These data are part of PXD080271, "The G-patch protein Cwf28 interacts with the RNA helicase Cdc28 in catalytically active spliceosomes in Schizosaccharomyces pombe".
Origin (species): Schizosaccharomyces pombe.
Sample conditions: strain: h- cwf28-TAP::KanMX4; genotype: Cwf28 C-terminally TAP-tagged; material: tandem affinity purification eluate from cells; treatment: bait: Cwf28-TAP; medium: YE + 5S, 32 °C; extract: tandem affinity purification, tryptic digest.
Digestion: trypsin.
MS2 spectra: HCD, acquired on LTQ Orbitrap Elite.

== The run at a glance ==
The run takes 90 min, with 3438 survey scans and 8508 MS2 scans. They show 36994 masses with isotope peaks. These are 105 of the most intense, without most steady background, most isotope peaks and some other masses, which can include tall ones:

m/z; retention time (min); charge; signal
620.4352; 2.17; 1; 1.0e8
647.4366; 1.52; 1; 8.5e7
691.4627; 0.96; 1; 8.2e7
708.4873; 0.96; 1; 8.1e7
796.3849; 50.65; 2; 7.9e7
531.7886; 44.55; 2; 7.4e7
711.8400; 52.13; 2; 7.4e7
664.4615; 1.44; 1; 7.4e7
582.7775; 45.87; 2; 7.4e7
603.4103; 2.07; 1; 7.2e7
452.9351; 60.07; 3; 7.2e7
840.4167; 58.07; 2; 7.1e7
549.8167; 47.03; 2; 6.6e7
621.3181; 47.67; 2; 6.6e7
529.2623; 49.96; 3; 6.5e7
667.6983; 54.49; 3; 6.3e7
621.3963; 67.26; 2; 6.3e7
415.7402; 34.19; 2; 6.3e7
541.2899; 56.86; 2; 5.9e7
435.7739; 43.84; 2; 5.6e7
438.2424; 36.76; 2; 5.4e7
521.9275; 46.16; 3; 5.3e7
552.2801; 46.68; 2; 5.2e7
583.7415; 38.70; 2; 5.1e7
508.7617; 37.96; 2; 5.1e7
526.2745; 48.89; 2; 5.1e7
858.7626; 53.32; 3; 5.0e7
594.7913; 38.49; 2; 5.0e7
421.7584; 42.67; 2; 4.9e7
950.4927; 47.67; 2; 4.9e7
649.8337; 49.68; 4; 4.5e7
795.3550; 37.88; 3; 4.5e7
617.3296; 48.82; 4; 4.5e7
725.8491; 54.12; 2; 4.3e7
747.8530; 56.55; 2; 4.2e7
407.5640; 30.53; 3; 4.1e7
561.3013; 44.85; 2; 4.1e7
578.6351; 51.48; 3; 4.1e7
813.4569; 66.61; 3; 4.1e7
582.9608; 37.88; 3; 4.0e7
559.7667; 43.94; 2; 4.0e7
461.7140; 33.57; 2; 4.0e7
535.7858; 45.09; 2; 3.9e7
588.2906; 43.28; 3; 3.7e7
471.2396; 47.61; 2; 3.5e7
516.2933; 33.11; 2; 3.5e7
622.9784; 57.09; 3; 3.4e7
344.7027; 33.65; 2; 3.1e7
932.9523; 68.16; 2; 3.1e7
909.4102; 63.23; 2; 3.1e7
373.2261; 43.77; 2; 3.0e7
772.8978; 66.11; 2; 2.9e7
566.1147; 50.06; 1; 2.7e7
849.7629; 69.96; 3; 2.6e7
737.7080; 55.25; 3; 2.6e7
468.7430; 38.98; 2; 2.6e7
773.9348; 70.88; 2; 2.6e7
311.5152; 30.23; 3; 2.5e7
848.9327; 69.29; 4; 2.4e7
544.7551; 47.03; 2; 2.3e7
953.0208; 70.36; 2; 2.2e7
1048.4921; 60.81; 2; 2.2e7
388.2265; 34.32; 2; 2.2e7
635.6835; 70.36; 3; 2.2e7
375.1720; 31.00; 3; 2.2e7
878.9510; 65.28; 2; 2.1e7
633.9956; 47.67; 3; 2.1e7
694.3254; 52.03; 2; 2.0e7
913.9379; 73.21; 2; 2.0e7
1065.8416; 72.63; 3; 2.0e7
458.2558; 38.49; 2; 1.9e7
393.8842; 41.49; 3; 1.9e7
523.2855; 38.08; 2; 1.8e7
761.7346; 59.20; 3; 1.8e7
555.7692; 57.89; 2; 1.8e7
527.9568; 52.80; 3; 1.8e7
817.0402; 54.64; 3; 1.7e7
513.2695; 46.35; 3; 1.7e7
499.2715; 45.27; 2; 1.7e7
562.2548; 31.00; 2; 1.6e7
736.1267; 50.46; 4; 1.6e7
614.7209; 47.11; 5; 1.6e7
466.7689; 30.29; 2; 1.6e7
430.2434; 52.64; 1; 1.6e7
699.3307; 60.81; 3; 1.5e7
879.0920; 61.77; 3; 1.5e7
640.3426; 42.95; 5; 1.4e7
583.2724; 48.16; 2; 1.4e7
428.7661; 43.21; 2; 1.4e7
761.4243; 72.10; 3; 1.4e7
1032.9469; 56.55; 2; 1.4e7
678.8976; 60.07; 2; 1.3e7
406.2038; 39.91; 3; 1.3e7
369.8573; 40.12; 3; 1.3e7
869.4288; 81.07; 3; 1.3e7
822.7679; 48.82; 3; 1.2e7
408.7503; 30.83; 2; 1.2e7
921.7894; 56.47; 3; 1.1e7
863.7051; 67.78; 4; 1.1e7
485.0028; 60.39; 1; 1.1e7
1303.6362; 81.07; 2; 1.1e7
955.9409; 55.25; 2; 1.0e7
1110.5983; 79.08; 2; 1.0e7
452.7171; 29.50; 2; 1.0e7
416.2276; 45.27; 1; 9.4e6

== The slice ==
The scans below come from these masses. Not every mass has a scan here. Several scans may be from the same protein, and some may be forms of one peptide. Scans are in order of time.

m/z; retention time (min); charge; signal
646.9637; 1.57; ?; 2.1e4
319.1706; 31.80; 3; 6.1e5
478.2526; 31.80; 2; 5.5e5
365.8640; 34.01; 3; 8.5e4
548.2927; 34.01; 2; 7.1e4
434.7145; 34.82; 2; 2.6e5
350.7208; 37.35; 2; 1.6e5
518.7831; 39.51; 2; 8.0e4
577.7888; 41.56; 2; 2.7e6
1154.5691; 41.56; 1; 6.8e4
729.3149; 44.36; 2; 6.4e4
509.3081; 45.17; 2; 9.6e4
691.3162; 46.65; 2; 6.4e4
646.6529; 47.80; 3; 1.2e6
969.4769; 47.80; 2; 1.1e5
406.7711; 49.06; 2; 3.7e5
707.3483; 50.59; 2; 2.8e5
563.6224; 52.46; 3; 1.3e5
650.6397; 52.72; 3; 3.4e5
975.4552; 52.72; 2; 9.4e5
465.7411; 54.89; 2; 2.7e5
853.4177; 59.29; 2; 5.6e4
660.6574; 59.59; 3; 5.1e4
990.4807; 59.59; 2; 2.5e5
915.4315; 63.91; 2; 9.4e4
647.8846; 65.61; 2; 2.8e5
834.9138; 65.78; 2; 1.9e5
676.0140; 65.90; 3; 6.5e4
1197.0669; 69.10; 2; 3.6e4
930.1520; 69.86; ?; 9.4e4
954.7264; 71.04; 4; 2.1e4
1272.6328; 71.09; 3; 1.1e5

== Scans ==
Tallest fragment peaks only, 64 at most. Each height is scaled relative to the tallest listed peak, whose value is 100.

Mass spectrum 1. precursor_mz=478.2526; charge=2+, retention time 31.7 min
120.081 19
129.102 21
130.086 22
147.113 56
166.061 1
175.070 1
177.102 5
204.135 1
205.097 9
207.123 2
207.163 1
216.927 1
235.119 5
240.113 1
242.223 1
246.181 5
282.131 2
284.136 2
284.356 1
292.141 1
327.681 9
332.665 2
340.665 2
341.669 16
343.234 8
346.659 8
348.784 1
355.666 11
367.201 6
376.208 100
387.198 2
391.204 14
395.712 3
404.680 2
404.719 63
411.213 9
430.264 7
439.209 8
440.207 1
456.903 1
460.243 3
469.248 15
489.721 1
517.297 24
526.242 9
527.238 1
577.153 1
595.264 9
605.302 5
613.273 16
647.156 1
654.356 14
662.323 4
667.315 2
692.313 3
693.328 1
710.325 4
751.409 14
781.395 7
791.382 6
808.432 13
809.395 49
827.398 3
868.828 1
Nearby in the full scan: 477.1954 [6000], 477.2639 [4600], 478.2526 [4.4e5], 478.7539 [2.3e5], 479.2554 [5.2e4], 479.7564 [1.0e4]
Annotation: y1 +K at 147.113 | y2 +V at 246.181 | y3 +P at 343.234 | y4 +S at 430.264 | y5 +S at 517.297 | y6 +H at 654.356 | y6^2 at 327.681 | y7 +P at 751.409 | y7^2 at 376.208 | y8 +G at 808.432 | y8^2 at 404.719 | b2 +FG at 205.097 | b4 +PH at 439.209 | b5 +S at 526.242 | b6 +S at 613.273 | b7 +P at 710.325 | b7^2 at 355.666 | b8 +V at 809.395 | y1-H2O at 129.102 | y1-NH3 at 130.086 | y4-NH3^2 at 207.123 | y7-H2O^2 at 367.201 | y8-H2O^2 at 395.712 | b3-H2O at 284.136 | b6-H2O at 595.264 | b7-H2O at 692.313 | b7-H2O^2 at 346.659 | b8-H2O at 791.382 | a2 at 177.102 | a4 at 411.213 | a8 at 781.395 | p-H2O^2 at 469.248 | internal-SS at 175.070 | internal-PH at 235.119 | internal-GPH at 292.141 | internal-PHSSPV at 605.302 | Imm-F at 120.081
Candidate: FGPHSSPVK (very strong, 99%)

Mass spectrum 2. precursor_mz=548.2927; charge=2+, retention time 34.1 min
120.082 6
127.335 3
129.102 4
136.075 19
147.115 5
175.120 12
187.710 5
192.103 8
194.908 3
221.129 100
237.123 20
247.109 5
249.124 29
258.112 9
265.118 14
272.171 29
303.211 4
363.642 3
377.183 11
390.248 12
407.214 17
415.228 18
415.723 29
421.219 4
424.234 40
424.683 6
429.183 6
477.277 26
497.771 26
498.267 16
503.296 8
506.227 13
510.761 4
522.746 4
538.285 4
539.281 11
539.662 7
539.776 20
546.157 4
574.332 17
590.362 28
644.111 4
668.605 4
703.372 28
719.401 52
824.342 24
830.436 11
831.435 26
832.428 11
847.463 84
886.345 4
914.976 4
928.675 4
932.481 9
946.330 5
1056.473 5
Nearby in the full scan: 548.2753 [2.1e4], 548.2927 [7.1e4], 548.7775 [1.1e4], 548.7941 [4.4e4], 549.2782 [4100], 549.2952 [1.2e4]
Annotation: y1 +R at 175.120 | y2 +K at 303.211 | y3 +S at 390.248 | y4 +S at 477.277 | y5 +L at 590.362 | y6 +E at 719.401 | y7 +Q at 847.463 | y7^2 at 424.234 | y8^2 +F at 497.771 | b2 +TF at 249.124 | b3 +Q at 377.183 | b4 +E at 506.227 | y7-NH3 at 830.436 | y7-H2O^2 at 415.228 | y7-NH3^2 at 415.723 | a2 at 221.129 | p-H2O^2 at 539.281 | p-NH3^2 at 539.776 | Imm-F at 120.082
Candidate: TFQELSSKR (very strong, 99%)
Likely co-fragmented peptide: YTQEANTLR/2 at m/z 548.27, with b2 at 265.118 | y4 at 503.296 | y5 at 574.332 | y6 at 703.372 | y7 at 831.435 | y8 at 932.481

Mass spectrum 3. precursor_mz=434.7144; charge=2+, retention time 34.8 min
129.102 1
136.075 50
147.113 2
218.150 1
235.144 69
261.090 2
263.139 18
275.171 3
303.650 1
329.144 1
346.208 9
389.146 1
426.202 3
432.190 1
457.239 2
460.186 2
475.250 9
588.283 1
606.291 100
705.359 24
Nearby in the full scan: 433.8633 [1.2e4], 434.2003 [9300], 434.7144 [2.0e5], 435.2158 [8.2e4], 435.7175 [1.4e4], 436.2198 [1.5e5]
Annotation: y1 +K at 147.113 | y2 +A at 218.150 | y3 +G at 275.171 | y4 +A at 346.208 | y5 +E at 475.250 | y6 +M at 606.291 | y6^2 at 303.650 | y7 +V at 705.359 | b2 +YV at 263.139 | y1-H2O at 129.102 | y5-H2O at 457.239 | y6-H2O at 588.283 | a2 at 235.144 | p-NH3^2 at 426.202 | internal-ME at 261.090 | internal-EAGA at 329.144 | internal-MEAG at 389.146 | Imm-Y at 136.075
Candidate: YVMEAGAK (very strong, 99%)

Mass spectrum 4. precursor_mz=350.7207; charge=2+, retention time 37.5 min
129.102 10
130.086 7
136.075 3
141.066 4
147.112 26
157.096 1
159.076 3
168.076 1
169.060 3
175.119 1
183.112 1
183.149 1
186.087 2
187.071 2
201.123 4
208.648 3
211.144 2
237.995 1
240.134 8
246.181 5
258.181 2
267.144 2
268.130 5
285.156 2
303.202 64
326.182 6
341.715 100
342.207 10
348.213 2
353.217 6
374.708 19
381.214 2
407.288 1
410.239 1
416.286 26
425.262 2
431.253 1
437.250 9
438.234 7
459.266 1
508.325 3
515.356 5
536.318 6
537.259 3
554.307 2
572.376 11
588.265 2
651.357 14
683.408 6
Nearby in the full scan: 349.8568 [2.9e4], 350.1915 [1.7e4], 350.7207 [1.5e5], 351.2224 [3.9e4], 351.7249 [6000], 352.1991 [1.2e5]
Annotation: y1 +K at 147.112 | y2 +V at 246.181 | y3 +G at 303.202 | y4 +L at 416.286 | y4^2 at 208.648 | y5 +V at 515.356 | y5^2 at 258.181 | y6 +G at 572.376 | b2 +QG at 186.087 | b3 +V at 285.156 | y1-H2O at 129.102 | y1-NH3 at 130.086 | b2-H2O at 168.076 | b2-NH3 at 169.060 | b3-H2O at 267.144 | b3-NH3 at 268.130 | b4-NH3 at 381.214 | b5-H2O at 437.250 | b5-NH3 at 438.234 | b6-H2O at 536.318 | p-H2O^2 at 341.715 | p-NH3^2 at 342.207 | internal-GV at 157.096
Candidate: QGVLGVK (very strong, 99%)

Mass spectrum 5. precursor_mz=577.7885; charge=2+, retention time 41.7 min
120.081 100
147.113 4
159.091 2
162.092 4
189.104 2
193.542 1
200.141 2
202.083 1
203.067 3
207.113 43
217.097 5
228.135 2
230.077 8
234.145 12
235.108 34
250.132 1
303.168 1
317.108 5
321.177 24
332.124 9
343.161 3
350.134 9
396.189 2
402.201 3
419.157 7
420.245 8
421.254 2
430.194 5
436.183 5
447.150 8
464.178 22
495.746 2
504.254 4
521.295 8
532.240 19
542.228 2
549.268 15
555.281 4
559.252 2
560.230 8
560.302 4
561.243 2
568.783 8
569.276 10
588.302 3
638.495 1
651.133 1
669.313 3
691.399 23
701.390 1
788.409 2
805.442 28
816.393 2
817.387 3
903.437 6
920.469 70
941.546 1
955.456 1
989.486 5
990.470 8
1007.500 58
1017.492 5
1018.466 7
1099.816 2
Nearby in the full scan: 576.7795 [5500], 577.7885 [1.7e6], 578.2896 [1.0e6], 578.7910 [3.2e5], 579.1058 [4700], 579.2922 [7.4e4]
Annotation: y1 +K at 147.113 | y2 +S at 234.145 | y3 +S at 321.177 | y4 +V at 420.245 | y5 +T at 521.295 | y7 +IG at 691.399 | y8 +N at 805.442 | y9 +D at 920.469 | y10 +S at 1007.500 | y10^2 at 504.254 | b2 +FS at 235.108 | b3 +D at 350.134 | b4 +N at 464.178 | y3-H2O at 303.168 | y6-H2O at 560.302 | y8-NH3 at 788.409 | y10-H2O at 989.486 | y10-NH3^2 at 495.746 | b2-H2O at 217.097 | b3-H2O at 332.124 | b4-NH3 at 447.150 | b5-H2O at 559.252 | b5-NH3 at 560.230 | b8-H2O at 816.393 | a2 at 207.113 | a4 at 436.183 | p-H2O^2 at 568.783 | p-NH3^2 at 569.276 | internal-NI-CO at 200.141 | internal-DN-CO at 202.083 | internal-SD at 203.067 | internal-NI at 228.135 | internal-DN at 230.077 | internal-SDN at 317.108 | internal-DNI at 343.161 | internal-SDNI at 430.194 | Imm-F at 120.081
Candidate: FSDNIGTVSSK (very strong, 99%)

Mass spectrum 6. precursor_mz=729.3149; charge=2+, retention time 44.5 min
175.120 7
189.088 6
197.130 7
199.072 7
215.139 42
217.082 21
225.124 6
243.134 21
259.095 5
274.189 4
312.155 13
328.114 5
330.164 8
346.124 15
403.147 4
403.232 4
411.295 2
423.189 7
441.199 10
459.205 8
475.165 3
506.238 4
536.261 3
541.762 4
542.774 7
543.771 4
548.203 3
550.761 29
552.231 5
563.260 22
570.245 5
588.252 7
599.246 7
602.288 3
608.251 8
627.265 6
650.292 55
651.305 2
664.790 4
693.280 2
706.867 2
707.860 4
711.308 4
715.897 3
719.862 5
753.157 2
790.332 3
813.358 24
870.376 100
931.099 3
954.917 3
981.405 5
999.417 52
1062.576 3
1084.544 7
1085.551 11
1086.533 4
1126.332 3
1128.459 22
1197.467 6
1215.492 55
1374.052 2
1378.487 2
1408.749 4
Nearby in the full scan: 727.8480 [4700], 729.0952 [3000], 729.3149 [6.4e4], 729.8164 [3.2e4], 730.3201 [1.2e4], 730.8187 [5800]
Annotation: y1 +R at 175.120 | y2 +V at 274.189 | y3 +E at 403.232 | y4 +C at 506.238 | y5 +G at 563.260 | y6 +S at 650.292 | y7 +Y at 813.358 | y8 +G at 870.376 | y9 +E at 999.417 | y10 +E at 1128.459 | y11 +S at 1215.492 | y11^2 at 608.251 | y12^2 +L at 664.790 | b2 +EL at 243.134 | b3 +S at 330.164 | b4 +E at 459.205 | b5 +E at 588.252 | y9-H2O at 981.405 | y11-H2O at 1197.467 | y11-H2O^2 at 599.246 | b2-H2O at 225.124 | b3-H2O at 312.155 | b4-H2O at 441.199 | b5-H2O at 570.245 | b6-H2O at 627.265 | b7-H2O at 790.332 | a2 at 215.139 | internal-SE-CO at 189.088 | internal-SE-H2O at 199.072 | internal-SE at 217.082 | internal-SEE-H2O at 328.114 | internal-SEE at 346.124 | internal-SEEG at 403.147
Candidate: ELSEEGYSGCEVR (very strong, 99%)

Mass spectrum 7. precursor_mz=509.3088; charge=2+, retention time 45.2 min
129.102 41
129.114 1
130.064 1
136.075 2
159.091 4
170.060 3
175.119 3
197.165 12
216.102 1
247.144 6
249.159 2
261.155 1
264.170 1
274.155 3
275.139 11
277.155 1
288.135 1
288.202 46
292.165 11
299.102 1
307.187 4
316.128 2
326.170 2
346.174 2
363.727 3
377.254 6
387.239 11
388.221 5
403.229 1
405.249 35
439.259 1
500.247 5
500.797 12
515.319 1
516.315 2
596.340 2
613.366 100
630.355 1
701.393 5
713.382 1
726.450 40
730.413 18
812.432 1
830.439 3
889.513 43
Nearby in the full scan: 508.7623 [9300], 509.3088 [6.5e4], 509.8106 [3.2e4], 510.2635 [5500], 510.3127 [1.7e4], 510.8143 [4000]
Annotation: y1 +R at 175.119 | y2 +L at 288.202 | y3 +D at 403.229 | y4 +L at 516.315 | y5 +P at 613.366 | y5^2 at 307.187 | y6 +I at 726.450 | y6^2 at 363.727 | y7 +Y at 889.513 | b2 +KY at 292.165 | b3 +I at 405.249 | b6 +PLD at 730.413 | y5-NH3 at 596.340 | b2-H2O at 274.155 | b2-NH3 at 275.139 | b3-H2O at 387.239 | b3-NH3 at 388.221 | b6-NH3 at 713.382 | a2 at 264.170 | a3 at 377.254 | p-NH3^2 at 500.797 | internal-YI-CO at 249.159 | internal-YI at 277.155 | internal-PLD at 326.170 | Imm-R at 129.114 | Imm-Y at 136.075
Candidate: KYIPLDLR (very strong, 99%)

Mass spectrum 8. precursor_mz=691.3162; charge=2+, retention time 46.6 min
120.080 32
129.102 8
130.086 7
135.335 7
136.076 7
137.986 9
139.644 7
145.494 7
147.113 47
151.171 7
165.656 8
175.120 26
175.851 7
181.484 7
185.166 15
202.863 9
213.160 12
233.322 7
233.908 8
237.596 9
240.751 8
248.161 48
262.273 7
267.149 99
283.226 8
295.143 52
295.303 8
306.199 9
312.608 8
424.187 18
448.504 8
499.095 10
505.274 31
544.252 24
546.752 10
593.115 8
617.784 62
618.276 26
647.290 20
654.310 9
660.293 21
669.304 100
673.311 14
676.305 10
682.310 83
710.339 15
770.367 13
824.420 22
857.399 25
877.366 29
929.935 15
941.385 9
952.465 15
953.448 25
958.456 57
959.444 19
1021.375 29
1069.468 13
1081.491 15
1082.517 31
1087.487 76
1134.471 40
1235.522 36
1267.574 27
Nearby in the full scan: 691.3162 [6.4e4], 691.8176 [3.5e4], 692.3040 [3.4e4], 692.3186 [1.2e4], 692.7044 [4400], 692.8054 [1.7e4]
Annotation: y1 +K at 147.113 | y2 +T at 248.161 | y7 at 770.367 | y8 +S at 857.399 | y9 +T at 958.456 | y10 +E at 1087.487 | y10^2 at 544.252 | y11^2 +F at 617.784 | b2 +FF at 295.143 | b3 +E at 424.187 | b10 at 1134.471 | b11 +T at 1235.522 | y1-H2O at 129.102 | y1-NH3 at 130.086 | y10-H2O at 1069.468 | a2 at 267.149 | p-H2O^2 at 682.310 | Imm-F at 120.080
Candidate: FFETSSGNELTK and a sodium ion in place of a proton (+21.982 Da), position not fixed by the fragments (strong, 90%)

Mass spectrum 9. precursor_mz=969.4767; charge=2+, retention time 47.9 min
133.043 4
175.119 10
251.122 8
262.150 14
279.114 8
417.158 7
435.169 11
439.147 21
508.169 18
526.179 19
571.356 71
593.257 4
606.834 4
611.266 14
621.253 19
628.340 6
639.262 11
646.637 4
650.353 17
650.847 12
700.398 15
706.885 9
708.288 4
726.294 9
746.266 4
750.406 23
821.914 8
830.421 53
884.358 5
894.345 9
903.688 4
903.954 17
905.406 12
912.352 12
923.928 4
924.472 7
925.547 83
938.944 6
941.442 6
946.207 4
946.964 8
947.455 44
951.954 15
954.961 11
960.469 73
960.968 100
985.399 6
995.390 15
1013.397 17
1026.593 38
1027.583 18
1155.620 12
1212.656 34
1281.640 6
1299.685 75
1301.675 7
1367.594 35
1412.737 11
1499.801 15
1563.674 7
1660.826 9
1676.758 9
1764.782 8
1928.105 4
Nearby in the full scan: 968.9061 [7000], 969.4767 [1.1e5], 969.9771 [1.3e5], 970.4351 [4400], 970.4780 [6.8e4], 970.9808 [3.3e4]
Annotation: y1 +R at 175.119 | y2 +S at 262.150 | y5 +PVI at 571.356 | y6 +E at 700.398 | y8 +PK at 925.547 | y9 +T at 1026.593 | y11 +GE at 1212.656 | y11^2 at 606.834 | y12 +S at 1299.685 | y12^2 at 650.353 | y13^2 +I at 706.885 | y14 +S at 1499.801 | y14^2 at 750.406 | y15^2 +C[+57.0215] at 830.421 | y16^2 +F at 903.954 | b2 +MF at 279.114 | b3 +C[+57.0215] at 439.147 | b4 +S at 526.179 | b5 +I at 639.262 | b6 +S at 726.294 | b8 +GE at 912.352 | b9 +T at 1013.397 | b12 +PKE at 1367.594 | y15-NH3^2 at 821.914 | b4-H2O at 508.169 | b5-H2O at 621.253 | b6-H2O at 708.288 | b8-H2O at 894.345 | b9-H2O at 995.390 | b11-NH3^2 at 611.266 | a2 at 251.122 | a8 at 884.358 | p-H2O^2 at 960.469 | p-NH3^2 at 960.968 | Imm-C(cam) at 133.043
Candidate: MFC[+57.0215]SISGETPKEPVISR (very strong, 99%)

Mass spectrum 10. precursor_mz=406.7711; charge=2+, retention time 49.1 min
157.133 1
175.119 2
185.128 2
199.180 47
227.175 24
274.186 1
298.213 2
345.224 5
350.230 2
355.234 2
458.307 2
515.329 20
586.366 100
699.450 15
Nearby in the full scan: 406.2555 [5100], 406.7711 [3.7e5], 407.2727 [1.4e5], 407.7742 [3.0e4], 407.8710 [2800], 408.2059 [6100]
Annotation: y1 +R at 175.119 | y2 +V at 274.186 | y3 +A at 345.224 | y4 +L at 458.307 | y5 +G at 515.329 | y6 +A at 586.366 | y7 +L at 699.450 | y7^2 at 350.230 | b2 +LL at 227.175 | b3 +A at 298.213 | b4 +G at 355.234 | a2 at 199.180 | internal-LA-CO at 157.133 | internal-LA at 185.128
Candidate: LLAGLAVR (very strong, 99%)

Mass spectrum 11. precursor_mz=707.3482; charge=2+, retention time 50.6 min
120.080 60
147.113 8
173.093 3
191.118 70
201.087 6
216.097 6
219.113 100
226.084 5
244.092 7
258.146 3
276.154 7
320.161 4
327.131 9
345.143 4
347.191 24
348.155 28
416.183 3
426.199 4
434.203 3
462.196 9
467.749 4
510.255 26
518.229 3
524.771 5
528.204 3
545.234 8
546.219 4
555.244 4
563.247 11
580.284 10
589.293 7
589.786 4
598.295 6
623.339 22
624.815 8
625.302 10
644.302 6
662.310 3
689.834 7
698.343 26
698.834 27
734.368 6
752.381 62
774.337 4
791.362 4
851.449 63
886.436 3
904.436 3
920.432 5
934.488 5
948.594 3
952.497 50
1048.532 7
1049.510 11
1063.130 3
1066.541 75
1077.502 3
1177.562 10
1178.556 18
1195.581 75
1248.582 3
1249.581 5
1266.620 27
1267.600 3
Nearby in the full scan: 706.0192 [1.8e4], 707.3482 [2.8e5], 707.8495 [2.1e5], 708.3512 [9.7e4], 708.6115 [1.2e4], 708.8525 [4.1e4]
Annotation: y1 +K at 147.113 | y2 +E at 276.154 | y3 +A at 347.191 | y4 +Y at 510.255 | y5 +L at 623.339 | y6 +E at 752.381 | y7 +V at 851.449 | y8 +T at 952.497 | y9 +N at 1066.541 | y10 +E at 1195.581 | y10^2 at 598.295 | y11 +A at 1266.620 | b2 +FA at 219.113 | b3 +E at 348.155 | b4 +N at 462.196 | b5 +T at 563.247 | b6 +V at 662.310 | b7 +E at 791.362 | b8 +L at 904.436 | y2-H2O at 258.146 | y6-H2O at 734.368 | y8-H2O at 934.488 | y8-H2O^2 at 467.749 | y9-H2O at 1048.532 | y9-H2O^2 at 524.771 | y10-H2O at 1177.562 | y10-NH3 at 1178.556 | y10-H2O^2 at 589.293 | y10-NH3^2 at 589.786 | y11-NH3^2 at 625.302 | b5-H2O at 545.234 | b5-NH3 at 546.219 | b6-H2O at 644.302 | b8-H2O at 886.436 | b11-H2O at 1249.581 | a2 at 191.118 | a3 at 320.161 | a4 at 434.203 | p-H2O^2 at 698.343 | p-NH3^2 at 698.834 | internal-AE-CO at 173.093 | internal-AE at 201.087 | internal-NT at 216.097 | internal-EN-H2O at 226.084 | internal-EN at 244.092 | internal-ENT-H2O at 327.131 | internal-ENT at 345.143 | Imm-F at 120.080
Candidate: FAENTVELYAEK (very strong, 99%)

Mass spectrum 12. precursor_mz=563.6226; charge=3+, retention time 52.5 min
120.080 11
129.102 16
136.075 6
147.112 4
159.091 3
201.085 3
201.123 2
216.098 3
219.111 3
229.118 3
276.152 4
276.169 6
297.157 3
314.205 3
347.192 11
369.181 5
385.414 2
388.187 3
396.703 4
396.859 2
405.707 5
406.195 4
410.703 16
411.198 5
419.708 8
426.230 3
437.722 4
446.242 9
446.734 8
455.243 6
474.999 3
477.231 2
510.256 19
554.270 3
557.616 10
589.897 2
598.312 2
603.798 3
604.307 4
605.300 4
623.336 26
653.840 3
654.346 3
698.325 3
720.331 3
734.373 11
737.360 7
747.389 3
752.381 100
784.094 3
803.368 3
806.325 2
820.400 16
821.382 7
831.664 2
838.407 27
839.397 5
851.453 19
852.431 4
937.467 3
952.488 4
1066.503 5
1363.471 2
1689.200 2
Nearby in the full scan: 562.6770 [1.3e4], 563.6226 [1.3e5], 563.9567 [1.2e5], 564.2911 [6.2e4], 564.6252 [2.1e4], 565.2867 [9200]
Against scan 11, the neutral mass is about 275.16 Da heavier. Recurring here: scan 11's y1, y2, y3, y4, y5, y6, y7 and y8. Shifted by that mass: scan 11's b4 to 737.360 (b6 here), b5 to 838.407 (b7 here), b6 to 937.467 (b8 here), b7 to 1066.503 (b9 here).
Annotation: y1 +K at 147.112 | y2 +E at 276.152 | y3 +A at 347.192 | y4 +Y at 510.256 | y5 +L at 623.336 | y6 +E at 752.381 | y7 +V at 851.453 | y7^2 at 426.230 | y8 +T at 952.488 | b2 +FK at 276.169 | b6 at 737.360 | b6^2 at 369.181 | b7 +T at 838.407 | b7^2 at 419.708 | b8 +V at 937.467 | b9 +E at 1066.503 | y1-H2O at 129.102 | y6-H2O at 734.373 | b5-H2O at 605.300 | b6-NH3 at 720.331 | b7-H2O at 820.400 | b7-NH3 at 821.382 | b7-H2O^2 at 410.703 | b7-NH3^2 at 411.198 | p-H2O^3 at 557.616 | internal-AE at 201.085 | internal-TV at 201.123 | internal-NT at 216.098 | internal-FA at 219.111 | internal-VE at 229.118 | internal-ELY-H2O at 388.187 | internal-ELY at 406.195 | internal-ELYA at 477.231 | Imm-F at 120.080 | Imm-Y at 136.075
Candidate: FKFAENTVELYAEK (very strong, 99%)

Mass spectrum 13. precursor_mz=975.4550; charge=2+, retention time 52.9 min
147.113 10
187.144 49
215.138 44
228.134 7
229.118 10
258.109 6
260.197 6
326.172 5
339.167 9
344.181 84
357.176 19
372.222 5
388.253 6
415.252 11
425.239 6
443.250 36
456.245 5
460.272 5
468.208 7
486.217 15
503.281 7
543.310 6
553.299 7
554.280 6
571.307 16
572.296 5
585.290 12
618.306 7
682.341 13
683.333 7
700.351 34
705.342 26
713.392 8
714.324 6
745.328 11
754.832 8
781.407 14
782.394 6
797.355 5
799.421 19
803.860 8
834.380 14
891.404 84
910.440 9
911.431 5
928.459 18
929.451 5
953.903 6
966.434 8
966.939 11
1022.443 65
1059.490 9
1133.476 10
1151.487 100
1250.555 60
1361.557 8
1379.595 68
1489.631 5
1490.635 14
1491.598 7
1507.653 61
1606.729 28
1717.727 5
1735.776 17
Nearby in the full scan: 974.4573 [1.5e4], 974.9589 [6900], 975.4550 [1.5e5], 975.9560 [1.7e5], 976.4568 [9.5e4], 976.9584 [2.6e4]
Annotation: y1 +K at 147.113 | y2 +L at 260.197 | y3 +Q at 388.253 | y4 +D at 503.281 | y5 +D at 618.306 | y6 +S at 705.342 | y7 +E at 834.380 | y8 +G at 891.404 | y9 +M at 1022.443 | y10 +E at 1151.487 | y11 +V at 1250.555 | y12 +E at 1379.595 | y13 +Q at 1507.653 | y14 +V at 1606.729 | y14^2 at 803.860 | y15 +E at 1735.776 | b2 +TI at 215.138 | b3 +E at 344.181 | b4 +V at 443.250 | b5 +Q at 571.307 | b6 +E at 700.351 | b7 +V at 799.421 | b8 +E at 928.459 | b9 +M at 1059.490 | y10-H2O at 1133.476 | y13-H2O at 1489.631 | y13-NH3 at 1490.635 | y13-H2O^2 at 745.328 | b3-H2O at 326.172 | b4-H2O at 425.239 | b5-H2O at 553.299 | b5-NH3 at 554.280 | b6-H2O at 682.341 | b7-H2O at 781.407 | b7-NH3 at 782.394 | b8-NH3 at 911.431 | a2 at 187.144 | a4 at 415.252 | a5 at 543.310 | p-NH3^2 at 966.939 | internal-VQ at 228.134 | internal-EV at 229.118 | internal-QE at 258.109 | internal-EVQ-H2O at 339.167 | internal-EVQ at 357.176 | internal-VQEV at 456.245 | internal-EVQE at 486.217
Candidate: TIEVQEVEMGESDDQLK (very strong, 99%)

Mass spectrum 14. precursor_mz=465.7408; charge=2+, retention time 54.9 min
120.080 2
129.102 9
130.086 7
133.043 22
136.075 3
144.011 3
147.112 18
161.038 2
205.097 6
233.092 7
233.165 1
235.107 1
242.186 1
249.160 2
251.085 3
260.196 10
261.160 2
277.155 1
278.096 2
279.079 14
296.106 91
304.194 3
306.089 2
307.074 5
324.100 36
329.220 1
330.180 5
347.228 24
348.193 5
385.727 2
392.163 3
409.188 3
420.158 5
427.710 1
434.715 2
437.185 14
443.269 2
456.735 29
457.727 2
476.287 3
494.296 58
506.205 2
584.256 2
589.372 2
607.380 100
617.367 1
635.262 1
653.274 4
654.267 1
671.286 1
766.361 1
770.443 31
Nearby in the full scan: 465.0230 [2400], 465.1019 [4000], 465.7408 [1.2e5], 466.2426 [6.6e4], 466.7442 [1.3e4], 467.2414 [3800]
Annotation: y1 +K at 147.112 | y2 +L at 260.196 | y3 +S at 347.228 | y4 +F at 494.296 | y5 +I at 607.380 | y5^2 at 304.194 | y6 +Y at 770.443 | y6^2 at 385.727 | b2 +C[+57.0215]Y at 324.100 | b3 +I at 437.185 | b4 +F at 584.256 | b5 +S at 671.286 | y1-H2O at 129.102 | y1-NH3 at 130.086 | y2-H2O at 242.186 | y3-H2O at 329.220 | y4-H2O at 476.287 | y5-H2O at 589.372 | b2-H2O at 306.089 | b5-H2O at 653.274 | b6-H2O at 766.361 | a1 at 133.043 | a2 at 296.106 | a3 at 409.188 | p-H2O^2 at 456.735 | internal-IF-CO at 233.165 | internal-FS at 235.107 | internal-YI-CO at 249.160 | internal-IF at 261.160 | internal-YI at 277.155 | internal-IFS-H2O at 330.180 | internal-IFS at 348.193 | Imm-F at 120.080 | Imm-Y at 136.075
Candidate: C[+57.0215]YIFSLK (very strong, 99%)

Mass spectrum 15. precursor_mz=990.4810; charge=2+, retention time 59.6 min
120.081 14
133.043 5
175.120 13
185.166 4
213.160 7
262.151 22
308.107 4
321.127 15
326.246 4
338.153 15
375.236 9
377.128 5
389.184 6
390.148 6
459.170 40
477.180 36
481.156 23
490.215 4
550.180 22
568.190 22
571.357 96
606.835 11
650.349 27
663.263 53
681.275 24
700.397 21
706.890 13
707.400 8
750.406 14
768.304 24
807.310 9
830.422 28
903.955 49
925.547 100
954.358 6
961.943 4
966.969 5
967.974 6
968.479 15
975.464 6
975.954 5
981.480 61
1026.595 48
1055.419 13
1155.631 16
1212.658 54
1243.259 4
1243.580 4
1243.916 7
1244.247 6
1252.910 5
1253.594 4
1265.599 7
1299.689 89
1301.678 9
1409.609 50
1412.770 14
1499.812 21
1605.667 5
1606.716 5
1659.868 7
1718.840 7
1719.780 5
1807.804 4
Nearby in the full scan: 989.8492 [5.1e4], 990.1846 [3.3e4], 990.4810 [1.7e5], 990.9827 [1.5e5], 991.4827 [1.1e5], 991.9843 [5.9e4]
Against scan 9, the neutral mass is about 42.01 Da heavier. The peaks in common include scan 9's y11^2, y12, y12^2, y13^2, y14, y14^2, y15^2 and y16^2. Shifted by that mass: scan 9's b2 to 321.127, b3 to 481.156, b4 to 568.190, b5 to 681.275, b6 to 768.304.
Annotation: y1 +R at 175.120 | y2 +S at 262.151 | y3 +I at 375.236 | y5 +PV at 571.357 | y6 +E at 700.397 | y8 +PK at 925.547 | y9 +T at 1026.595 | y10 +E at 1155.631 | y11 +G at 1212.658 | y11^2 at 606.835 | y12 +S at 1299.689 | y12^2 at 650.349 | y13 +I at 1412.770 | y13^2 at 706.890 | y14 +S at 1499.812 | y14^2 at 750.406 | y15^2 +C[+57.0215] at 830.422 | y16^2 +F at 903.955 | b2 +[+42.0106]-MF at 321.127 | b3 +C[+57.0215] at 481.156 | b4 +S at 568.190 | b5 +I at 681.275 | b6 +S at 768.304 | b9 +GET at 1055.419 | b12 +PKE at 1409.609 | b4-H2O at 550.180 | b5-H2O at 663.263 | b7-H2O at 807.310 | p-H2O^2 at 981.480 | internal-VI-CO at 185.166 | internal-VI at 213.160 | internal-FC[+57.0215] at 308.107 | Imm-F at 120.081 | Imm-C(cam) at 133.043
Candidate: [+42.0106]-MFC[+57.0215]SISGETPKEPVISR (very strong, 99%)

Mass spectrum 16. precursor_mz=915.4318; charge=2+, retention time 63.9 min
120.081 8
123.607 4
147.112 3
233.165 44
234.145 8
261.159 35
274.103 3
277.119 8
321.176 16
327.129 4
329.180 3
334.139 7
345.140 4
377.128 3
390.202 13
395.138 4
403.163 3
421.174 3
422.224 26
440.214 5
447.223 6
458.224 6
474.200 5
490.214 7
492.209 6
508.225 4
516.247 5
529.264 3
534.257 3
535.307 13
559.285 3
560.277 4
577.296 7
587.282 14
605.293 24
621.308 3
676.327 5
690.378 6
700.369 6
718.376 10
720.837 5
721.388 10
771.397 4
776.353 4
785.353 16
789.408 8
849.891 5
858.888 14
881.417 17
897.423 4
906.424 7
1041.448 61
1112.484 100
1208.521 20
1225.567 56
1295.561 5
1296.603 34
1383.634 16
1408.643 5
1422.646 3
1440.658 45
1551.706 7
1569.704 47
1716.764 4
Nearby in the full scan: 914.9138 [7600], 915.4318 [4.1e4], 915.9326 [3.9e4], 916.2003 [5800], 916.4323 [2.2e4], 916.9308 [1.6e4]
Annotation: y1 +K at 147.112 | y2 +S at 234.145 | y3 +S at 321.176 | y4 +T at 422.224 | y5 +L at 535.307 | y6 +W at 721.388 | y7 +C[+57.0215] at 881.417 | y8 +C[+57.0215] at 1041.448 | y9 +A at 1112.484 | y10 +L at 1225.567 | y11 +A at 1296.603 | y12 +S at 1383.634 | y13 +G at 1440.658 | y13^2 at 720.837 | y14 +E at 1569.704 | y14^2 at 785.353 | y15 +F at 1716.764 | y15^2 at 858.888 | b2 +IF at 261.159 | b3 +E at 390.202 | b4 +G at 447.223 | b5 +S at 534.257 | b6 +A at 605.293 | b7 +L at 718.376 | b8 +A at 789.408 | b11 +C[+57.0215]C[+57.0215]W at 1295.561 | b12 +L at 1408.643 | y13-H2O at 1422.646 | y14-H2O at 1551.706 | y14-H2O^2 at 776.353 | y15-H2O^2 at 849.891 | b5-H2O at 516.247 | b6-H2O at 587.282 | b7-H2O at 700.369 | b8-H2O at 771.397 | a2 at 233.165 | a6 at 577.296 | a7 at 690.378 | p-H2O^2 at 906.424 | internal-EGS at 274.103 | internal-FE at 277.119 | internal-GSAL at 329.180 | internal-FEG at 334.139 | internal-EGSA at 345.140 | internal-FEGS at 421.174 | Imm-F at 120.081
Candidate: IFEGSALAC[+57.0215]C[+57.0215]WLTSSK (very strong, 99%)

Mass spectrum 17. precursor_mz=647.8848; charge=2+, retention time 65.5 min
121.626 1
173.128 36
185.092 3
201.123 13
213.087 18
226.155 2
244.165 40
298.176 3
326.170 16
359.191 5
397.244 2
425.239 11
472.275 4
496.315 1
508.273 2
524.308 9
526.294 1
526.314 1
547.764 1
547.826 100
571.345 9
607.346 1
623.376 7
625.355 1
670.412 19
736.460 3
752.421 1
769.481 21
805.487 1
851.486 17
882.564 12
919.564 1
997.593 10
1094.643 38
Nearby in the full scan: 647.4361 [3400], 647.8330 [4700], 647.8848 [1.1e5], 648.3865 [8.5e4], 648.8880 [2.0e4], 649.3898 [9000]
Annotation: y2 +PK at 244.165 | y3 +D at 359.191 | y4 +L at 472.275 | y5 +V at 571.345 | y6 +V at 670.412 | y7 +V at 769.481 | y8 +I at 882.564 | y9 +D at 997.593 | y10 +P at 1094.643 | y10^2 at 547.826 | b2 +SL at 201.123 | b3 +P at 298.176 | b6 +DIV at 625.355 | y2-H2O at 226.155 | b5-H2O at 508.273 | b6-H2O at 607.346 | b8-H2O at 805.487 | a2 at 173.128 | internal-PD-CO at 185.092 | internal-PD at 213.087 | internal-LPD at 326.170 | internal-PDIV at 425.239 | internal-PDIVV at 524.308 | internal-PDIVVV at 623.376
Candidate: SLPDIVVVLDPK (very strong, 99%)

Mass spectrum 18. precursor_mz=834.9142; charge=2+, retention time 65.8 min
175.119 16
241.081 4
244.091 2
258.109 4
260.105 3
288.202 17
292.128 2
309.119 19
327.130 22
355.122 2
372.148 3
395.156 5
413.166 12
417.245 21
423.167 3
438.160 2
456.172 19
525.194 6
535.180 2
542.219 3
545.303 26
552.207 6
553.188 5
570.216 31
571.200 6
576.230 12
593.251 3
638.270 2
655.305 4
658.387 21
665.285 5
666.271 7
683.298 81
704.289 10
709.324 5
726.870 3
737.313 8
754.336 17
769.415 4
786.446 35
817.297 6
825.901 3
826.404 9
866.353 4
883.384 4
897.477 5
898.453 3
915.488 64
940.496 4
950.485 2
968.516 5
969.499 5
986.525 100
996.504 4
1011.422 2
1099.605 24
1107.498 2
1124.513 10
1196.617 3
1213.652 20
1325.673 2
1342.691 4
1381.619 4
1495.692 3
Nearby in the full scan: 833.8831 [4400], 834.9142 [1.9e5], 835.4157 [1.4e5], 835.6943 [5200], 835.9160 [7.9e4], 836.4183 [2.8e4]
Annotation: y1 +R at 175.119 | y2 +L at 288.202 | y3 +E at 417.245 | y4 +Q at 545.303 | y5 +L at 658.387 | y6 +Q at 786.446 | y7 +E at 915.488 | y8 +A at 986.525 | y9 +L at 1099.605 | y10 +N at 1213.652 | y11 +E at 1342.691 | b3 +[-17.0265]-QSQ at 327.130 | b4 +E at 456.172 | b5 +N at 570.216 | b6 +L at 683.298 | b7 +A at 754.336 | b8 +E at 883.384 | b10 +QL at 1124.513 | b12 +QE at 1381.619 | y6-NH3 at 769.415 | y7-H2O at 897.477 | y8-H2O at 968.516 | y8-NH3 at 969.499 | y10-NH3 at 1196.617 | y11-NH3 at 1325.673 | y12-H2O^2 at 726.870 | b3-H2O at 309.119 | b4-H2O at 438.160 | b5-H2O at 552.207 | b5-NH3 at 553.188 | b6-H2O at 665.285 | b6-NH3 at 666.271 | b7-NH3 at 737.313 | b8-NH3 at 866.353 | b10-NH3 at 1107.498 | a5 at 542.219 | a6 at 655.305 | p-H2O^2 at 825.901 | p-NH3^2 at 826.404 | internal-EN at 244.091 | internal-QE at 258.109 | internal-QEN at 372.148
Candidate: [-17.0265]-QSQENLAEQLQELR (very strong, 99%)

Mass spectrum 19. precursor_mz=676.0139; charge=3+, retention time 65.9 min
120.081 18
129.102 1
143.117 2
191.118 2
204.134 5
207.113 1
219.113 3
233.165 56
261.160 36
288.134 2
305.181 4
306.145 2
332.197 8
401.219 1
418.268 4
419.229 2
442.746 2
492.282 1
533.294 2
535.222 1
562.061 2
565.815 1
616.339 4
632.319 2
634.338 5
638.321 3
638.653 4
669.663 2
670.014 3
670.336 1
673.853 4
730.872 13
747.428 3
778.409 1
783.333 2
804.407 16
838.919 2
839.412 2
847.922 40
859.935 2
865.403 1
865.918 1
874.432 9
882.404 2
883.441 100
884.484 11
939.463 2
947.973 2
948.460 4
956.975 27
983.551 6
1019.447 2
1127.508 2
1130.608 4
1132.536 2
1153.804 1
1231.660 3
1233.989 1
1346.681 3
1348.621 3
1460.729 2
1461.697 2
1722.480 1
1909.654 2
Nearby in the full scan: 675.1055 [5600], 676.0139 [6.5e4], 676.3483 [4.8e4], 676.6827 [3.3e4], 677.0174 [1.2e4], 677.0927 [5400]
Annotation: y2 +GK at 204.134 | y3 +T at 305.181 | y4 +L at 418.268 | y5 +D at 533.294 | y6 +T at 634.338 | y7 +I at 747.428 | y8 +H at 884.484 | y8^2 at 442.746 | y9 +V at 983.551 | y9^2 at 492.282 | y10 +F at 1130.608 | y10^2 at 565.815 | y11 +T at 1231.660 | y11^2 at 616.339 | y12 +D at 1346.681 | y12^2 at 673.853 | y13 +N at 1460.729 | y13^2 at 730.872 | y14^2 +F at 804.407 | y15^2 +S at 847.922 | y16^2 +A at 883.441 | y17^2 +F at 956.975 | y17^3 at 638.321 | b2 +IF at 261.160 | b3 +A at 332.197 | b4 +S at 419.229 | y1-H2O at 129.102 | y15-H2O^2 at 838.919 | y15-NH3^2 at 839.412 | y16-H2O^2 at 874.432 | y17-H2O^2 at 947.973 | y17-NH3^2 at 948.460 | b4-H2O at 401.219 | a2 at 233.165 | p-H2O^3 at 670.014 | p-NH3^3 at 670.336 | internal-FA-CO at 191.118 | internal-FA at 219.113 | internal-FAS-H2O at 288.134 | internal-FAS at 306.145 | Imm-F at 120.081 | y17^3 iso1 at 638.653
Candidate: IFASFNDTFVHITDLTGK (very strong, 99%)

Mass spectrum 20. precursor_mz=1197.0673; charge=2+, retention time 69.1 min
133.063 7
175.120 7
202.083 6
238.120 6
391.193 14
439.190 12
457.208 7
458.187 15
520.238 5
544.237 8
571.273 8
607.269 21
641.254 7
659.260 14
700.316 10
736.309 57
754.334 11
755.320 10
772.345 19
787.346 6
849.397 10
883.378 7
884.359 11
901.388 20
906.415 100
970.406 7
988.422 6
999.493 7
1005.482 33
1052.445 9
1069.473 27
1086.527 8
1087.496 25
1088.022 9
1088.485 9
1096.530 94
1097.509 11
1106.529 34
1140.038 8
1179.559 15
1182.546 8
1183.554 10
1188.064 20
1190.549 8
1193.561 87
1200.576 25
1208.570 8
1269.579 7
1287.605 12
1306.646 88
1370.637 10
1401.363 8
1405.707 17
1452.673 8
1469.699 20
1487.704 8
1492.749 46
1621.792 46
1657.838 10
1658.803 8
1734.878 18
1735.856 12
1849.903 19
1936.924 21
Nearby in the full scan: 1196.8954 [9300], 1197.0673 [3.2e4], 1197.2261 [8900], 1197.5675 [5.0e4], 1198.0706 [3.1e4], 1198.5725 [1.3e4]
Annotation: y1 +R at 175.120 | y3 +SE at 391.193 | y4 +E at 520.238 | y5 +S at 607.269 | y6 +E at 736.309 | y7 +I at 849.397 | y8 +G at 906.415 | y9 +V at 1005.482 | y10 +T at 1106.529 | y11 +S at 1193.561 | y12 +L at 1306.646 | y13 +V at 1405.707 | y14 +S at 1492.749 | y15 +E at 1621.792 | y16 +I at 1734.878 | y17 +D at 1849.903 | y18 +S at 1936.924 | y21^2 +PSA at 1096.530 | y22^2 +S at 1140.038 | b2 +NS at 202.083 | b5 +PSA at 457.208 | b6 +S at 544.237 | b7 +D at 659.260 | b8 +I at 772.345 | b9 +E at 901.388 | b10 +S at 988.422 | b11 +V at 1087.496 | b12 +L at 1200.576 | b13 +S at 1287.605 | b15 +TV at 1487.704 | b17 +GI at 1657.838 | y21-NH3^2 at 1088.022 | b5-H2O at 439.190 | b7-H2O at 641.254 | b8-H2O at 754.334 | b8-NH3 at 755.320 | b9-H2O at 883.378 | b9-NH3 at 884.359 | b10-H2O at 970.406 | b11-H2O at 1069.473 | b12-H2O at 1182.546 | b12-NH3 at 1183.554 | b13-H2O at 1269.579 | b14-H2O at 1370.637 | b15-H2O at 1469.699 | p-H2O^2 at 1188.064 | internal-PSASD at 458.187 | internal-PSASDI at 571.273
Candidate: NSPSASDIESVLSTVGIESESER (very strong, 99%)

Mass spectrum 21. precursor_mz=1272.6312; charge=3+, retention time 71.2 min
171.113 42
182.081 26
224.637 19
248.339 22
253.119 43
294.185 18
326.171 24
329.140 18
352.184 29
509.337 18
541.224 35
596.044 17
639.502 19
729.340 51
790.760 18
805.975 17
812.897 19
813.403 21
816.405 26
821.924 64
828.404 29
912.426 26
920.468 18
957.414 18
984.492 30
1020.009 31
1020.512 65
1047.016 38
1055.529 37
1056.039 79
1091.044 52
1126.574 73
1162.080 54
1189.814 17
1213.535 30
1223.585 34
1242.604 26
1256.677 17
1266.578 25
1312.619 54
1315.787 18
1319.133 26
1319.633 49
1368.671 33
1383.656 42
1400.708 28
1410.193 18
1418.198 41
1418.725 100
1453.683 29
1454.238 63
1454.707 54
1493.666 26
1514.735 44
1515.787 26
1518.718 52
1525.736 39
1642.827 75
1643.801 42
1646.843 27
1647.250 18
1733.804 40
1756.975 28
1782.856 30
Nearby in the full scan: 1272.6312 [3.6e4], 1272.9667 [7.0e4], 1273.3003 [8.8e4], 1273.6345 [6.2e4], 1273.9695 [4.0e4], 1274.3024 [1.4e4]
Annotation: y1 +Y at 182.081 | y2 +A at 253.119 | y3 +V at 352.184 | b12 at 1400.708 | b13 +N at 1514.735 | b14 +Q at 1642.827 | b14^2 at 821.924 | b17^2 +PVE at 984.492 | b18^2 +A at 1020.009 | b19^2 +A at 1055.529 | b20^2 +A at 1091.044 | b21^2 +A at 1126.574 | b22^2 +A at 1162.080 | b25^2 +GQE at 1319.133 | b26^2 +V at 1368.671 | b27^2 +V at 1418.198 | b31^2 at 1646.843 | b14-H2O^2 at 812.897 | b14-NH3^2 at 813.403 | b19-NH3^2 at 1047.016 | internal-PVE at 326.171 | internal-AEQ at 329.140 | b18^2 iso1 at 1020.512 | b19^2 iso1 at 1056.039 | b25^2 iso1 at 1319.633
Candidate: EEEPITKPYTVINQPVEAAAAAGQEVVAEQETAVAY (strong, 90%)

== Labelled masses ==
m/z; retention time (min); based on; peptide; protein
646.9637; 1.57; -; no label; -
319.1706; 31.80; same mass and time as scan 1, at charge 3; FGPHSSPVK; prp19
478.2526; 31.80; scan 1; FGPHSSPVK; prp19
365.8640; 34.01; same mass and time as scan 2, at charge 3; TFQELSSKR; prp19
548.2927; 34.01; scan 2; TFQELSSKR; prp19
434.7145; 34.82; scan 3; YVMEAGAK; rps3
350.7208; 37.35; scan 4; QGVLGVK; rps3
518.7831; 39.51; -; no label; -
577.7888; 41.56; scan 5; FSDNIGTVSSK; prp19
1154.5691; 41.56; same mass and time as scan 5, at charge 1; FSDNIGTVSSK; prp19
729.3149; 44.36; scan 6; ELSEEGYSGCEVR; rps3
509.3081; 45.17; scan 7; KYIPLDLR; rpl35
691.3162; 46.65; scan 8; FFETSSGNELTK with a sodium ion in place of a proton (+21.982 Da); the site is not settled; prp19
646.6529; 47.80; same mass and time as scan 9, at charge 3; MFC[+57.0215]SISGETPKEPVISR; prp19
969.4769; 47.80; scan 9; MFC[+57.0215]SISGETPKEPVISR; prp19
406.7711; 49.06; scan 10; LLAGLAVR; rps3
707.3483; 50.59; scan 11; FAENTVELYAEK; rps3
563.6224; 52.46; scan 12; FKFAENTVELYAEK; rps3
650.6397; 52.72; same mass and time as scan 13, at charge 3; TIEVQEVEMGESDDQLK; prp19
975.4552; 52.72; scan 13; TIEVQEVEMGESDDQLK; prp19
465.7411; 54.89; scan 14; C[+57.0215]YIFSLK; prp19
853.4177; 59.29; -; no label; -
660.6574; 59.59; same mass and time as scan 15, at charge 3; [+42.0106]-MFC[+57.0215]SISGETPKEPVISR; prp19
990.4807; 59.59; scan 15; [+42.0106]-MFC[+57.0215]SISGETPKEPVISR; prp19
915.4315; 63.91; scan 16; IFEGSALAC[+57.0215]C[+57.0215]WLTSSK; prp19
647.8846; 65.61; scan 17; SLPDIVVVLDPK; rps3
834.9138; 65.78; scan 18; [-17.0265]-QSQENLAEQLQELR; rpl35
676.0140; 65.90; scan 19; IFASFNDTFVHITDLTGK; rps1401
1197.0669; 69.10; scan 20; NSPSASDIESVLSTVGIESESER; rpp203
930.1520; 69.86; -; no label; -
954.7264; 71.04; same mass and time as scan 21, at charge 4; EEEPITKPYTVINQPVEAAAAAGQEVVAEQETAVAY; rps3
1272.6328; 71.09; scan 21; EEEPITKPYTVINQPVEAAAAAGQEVVAEQETAVAY; rps3

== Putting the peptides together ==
- Scans 1, 2, 5, 8, 9, 13, 14, 15 and 16: 8 peptides of Pre-mRNA-processing factor 19 (prp19, O14011). These scans cover residues 1-17, 132-159, 169-177, 246-261, 318-324 and 359-379 of its 488 residues.
- Scans 3, 4, 6, 10, 11, 12, 17 and 21: 8 peptides of Small ribosomal subunit protein uS3 (rps3, O60128). These scans cover residues 30-42, 79-92, 111-118, 127-134, 181-187 and 202-249 of its 249 residues.
- Scans 7 and 18: 2 peptides of Large ribosomal subunit protein uL29 (rpl35, O74904). These scans cover residues 11-24 and 76-83 of its 122 residues.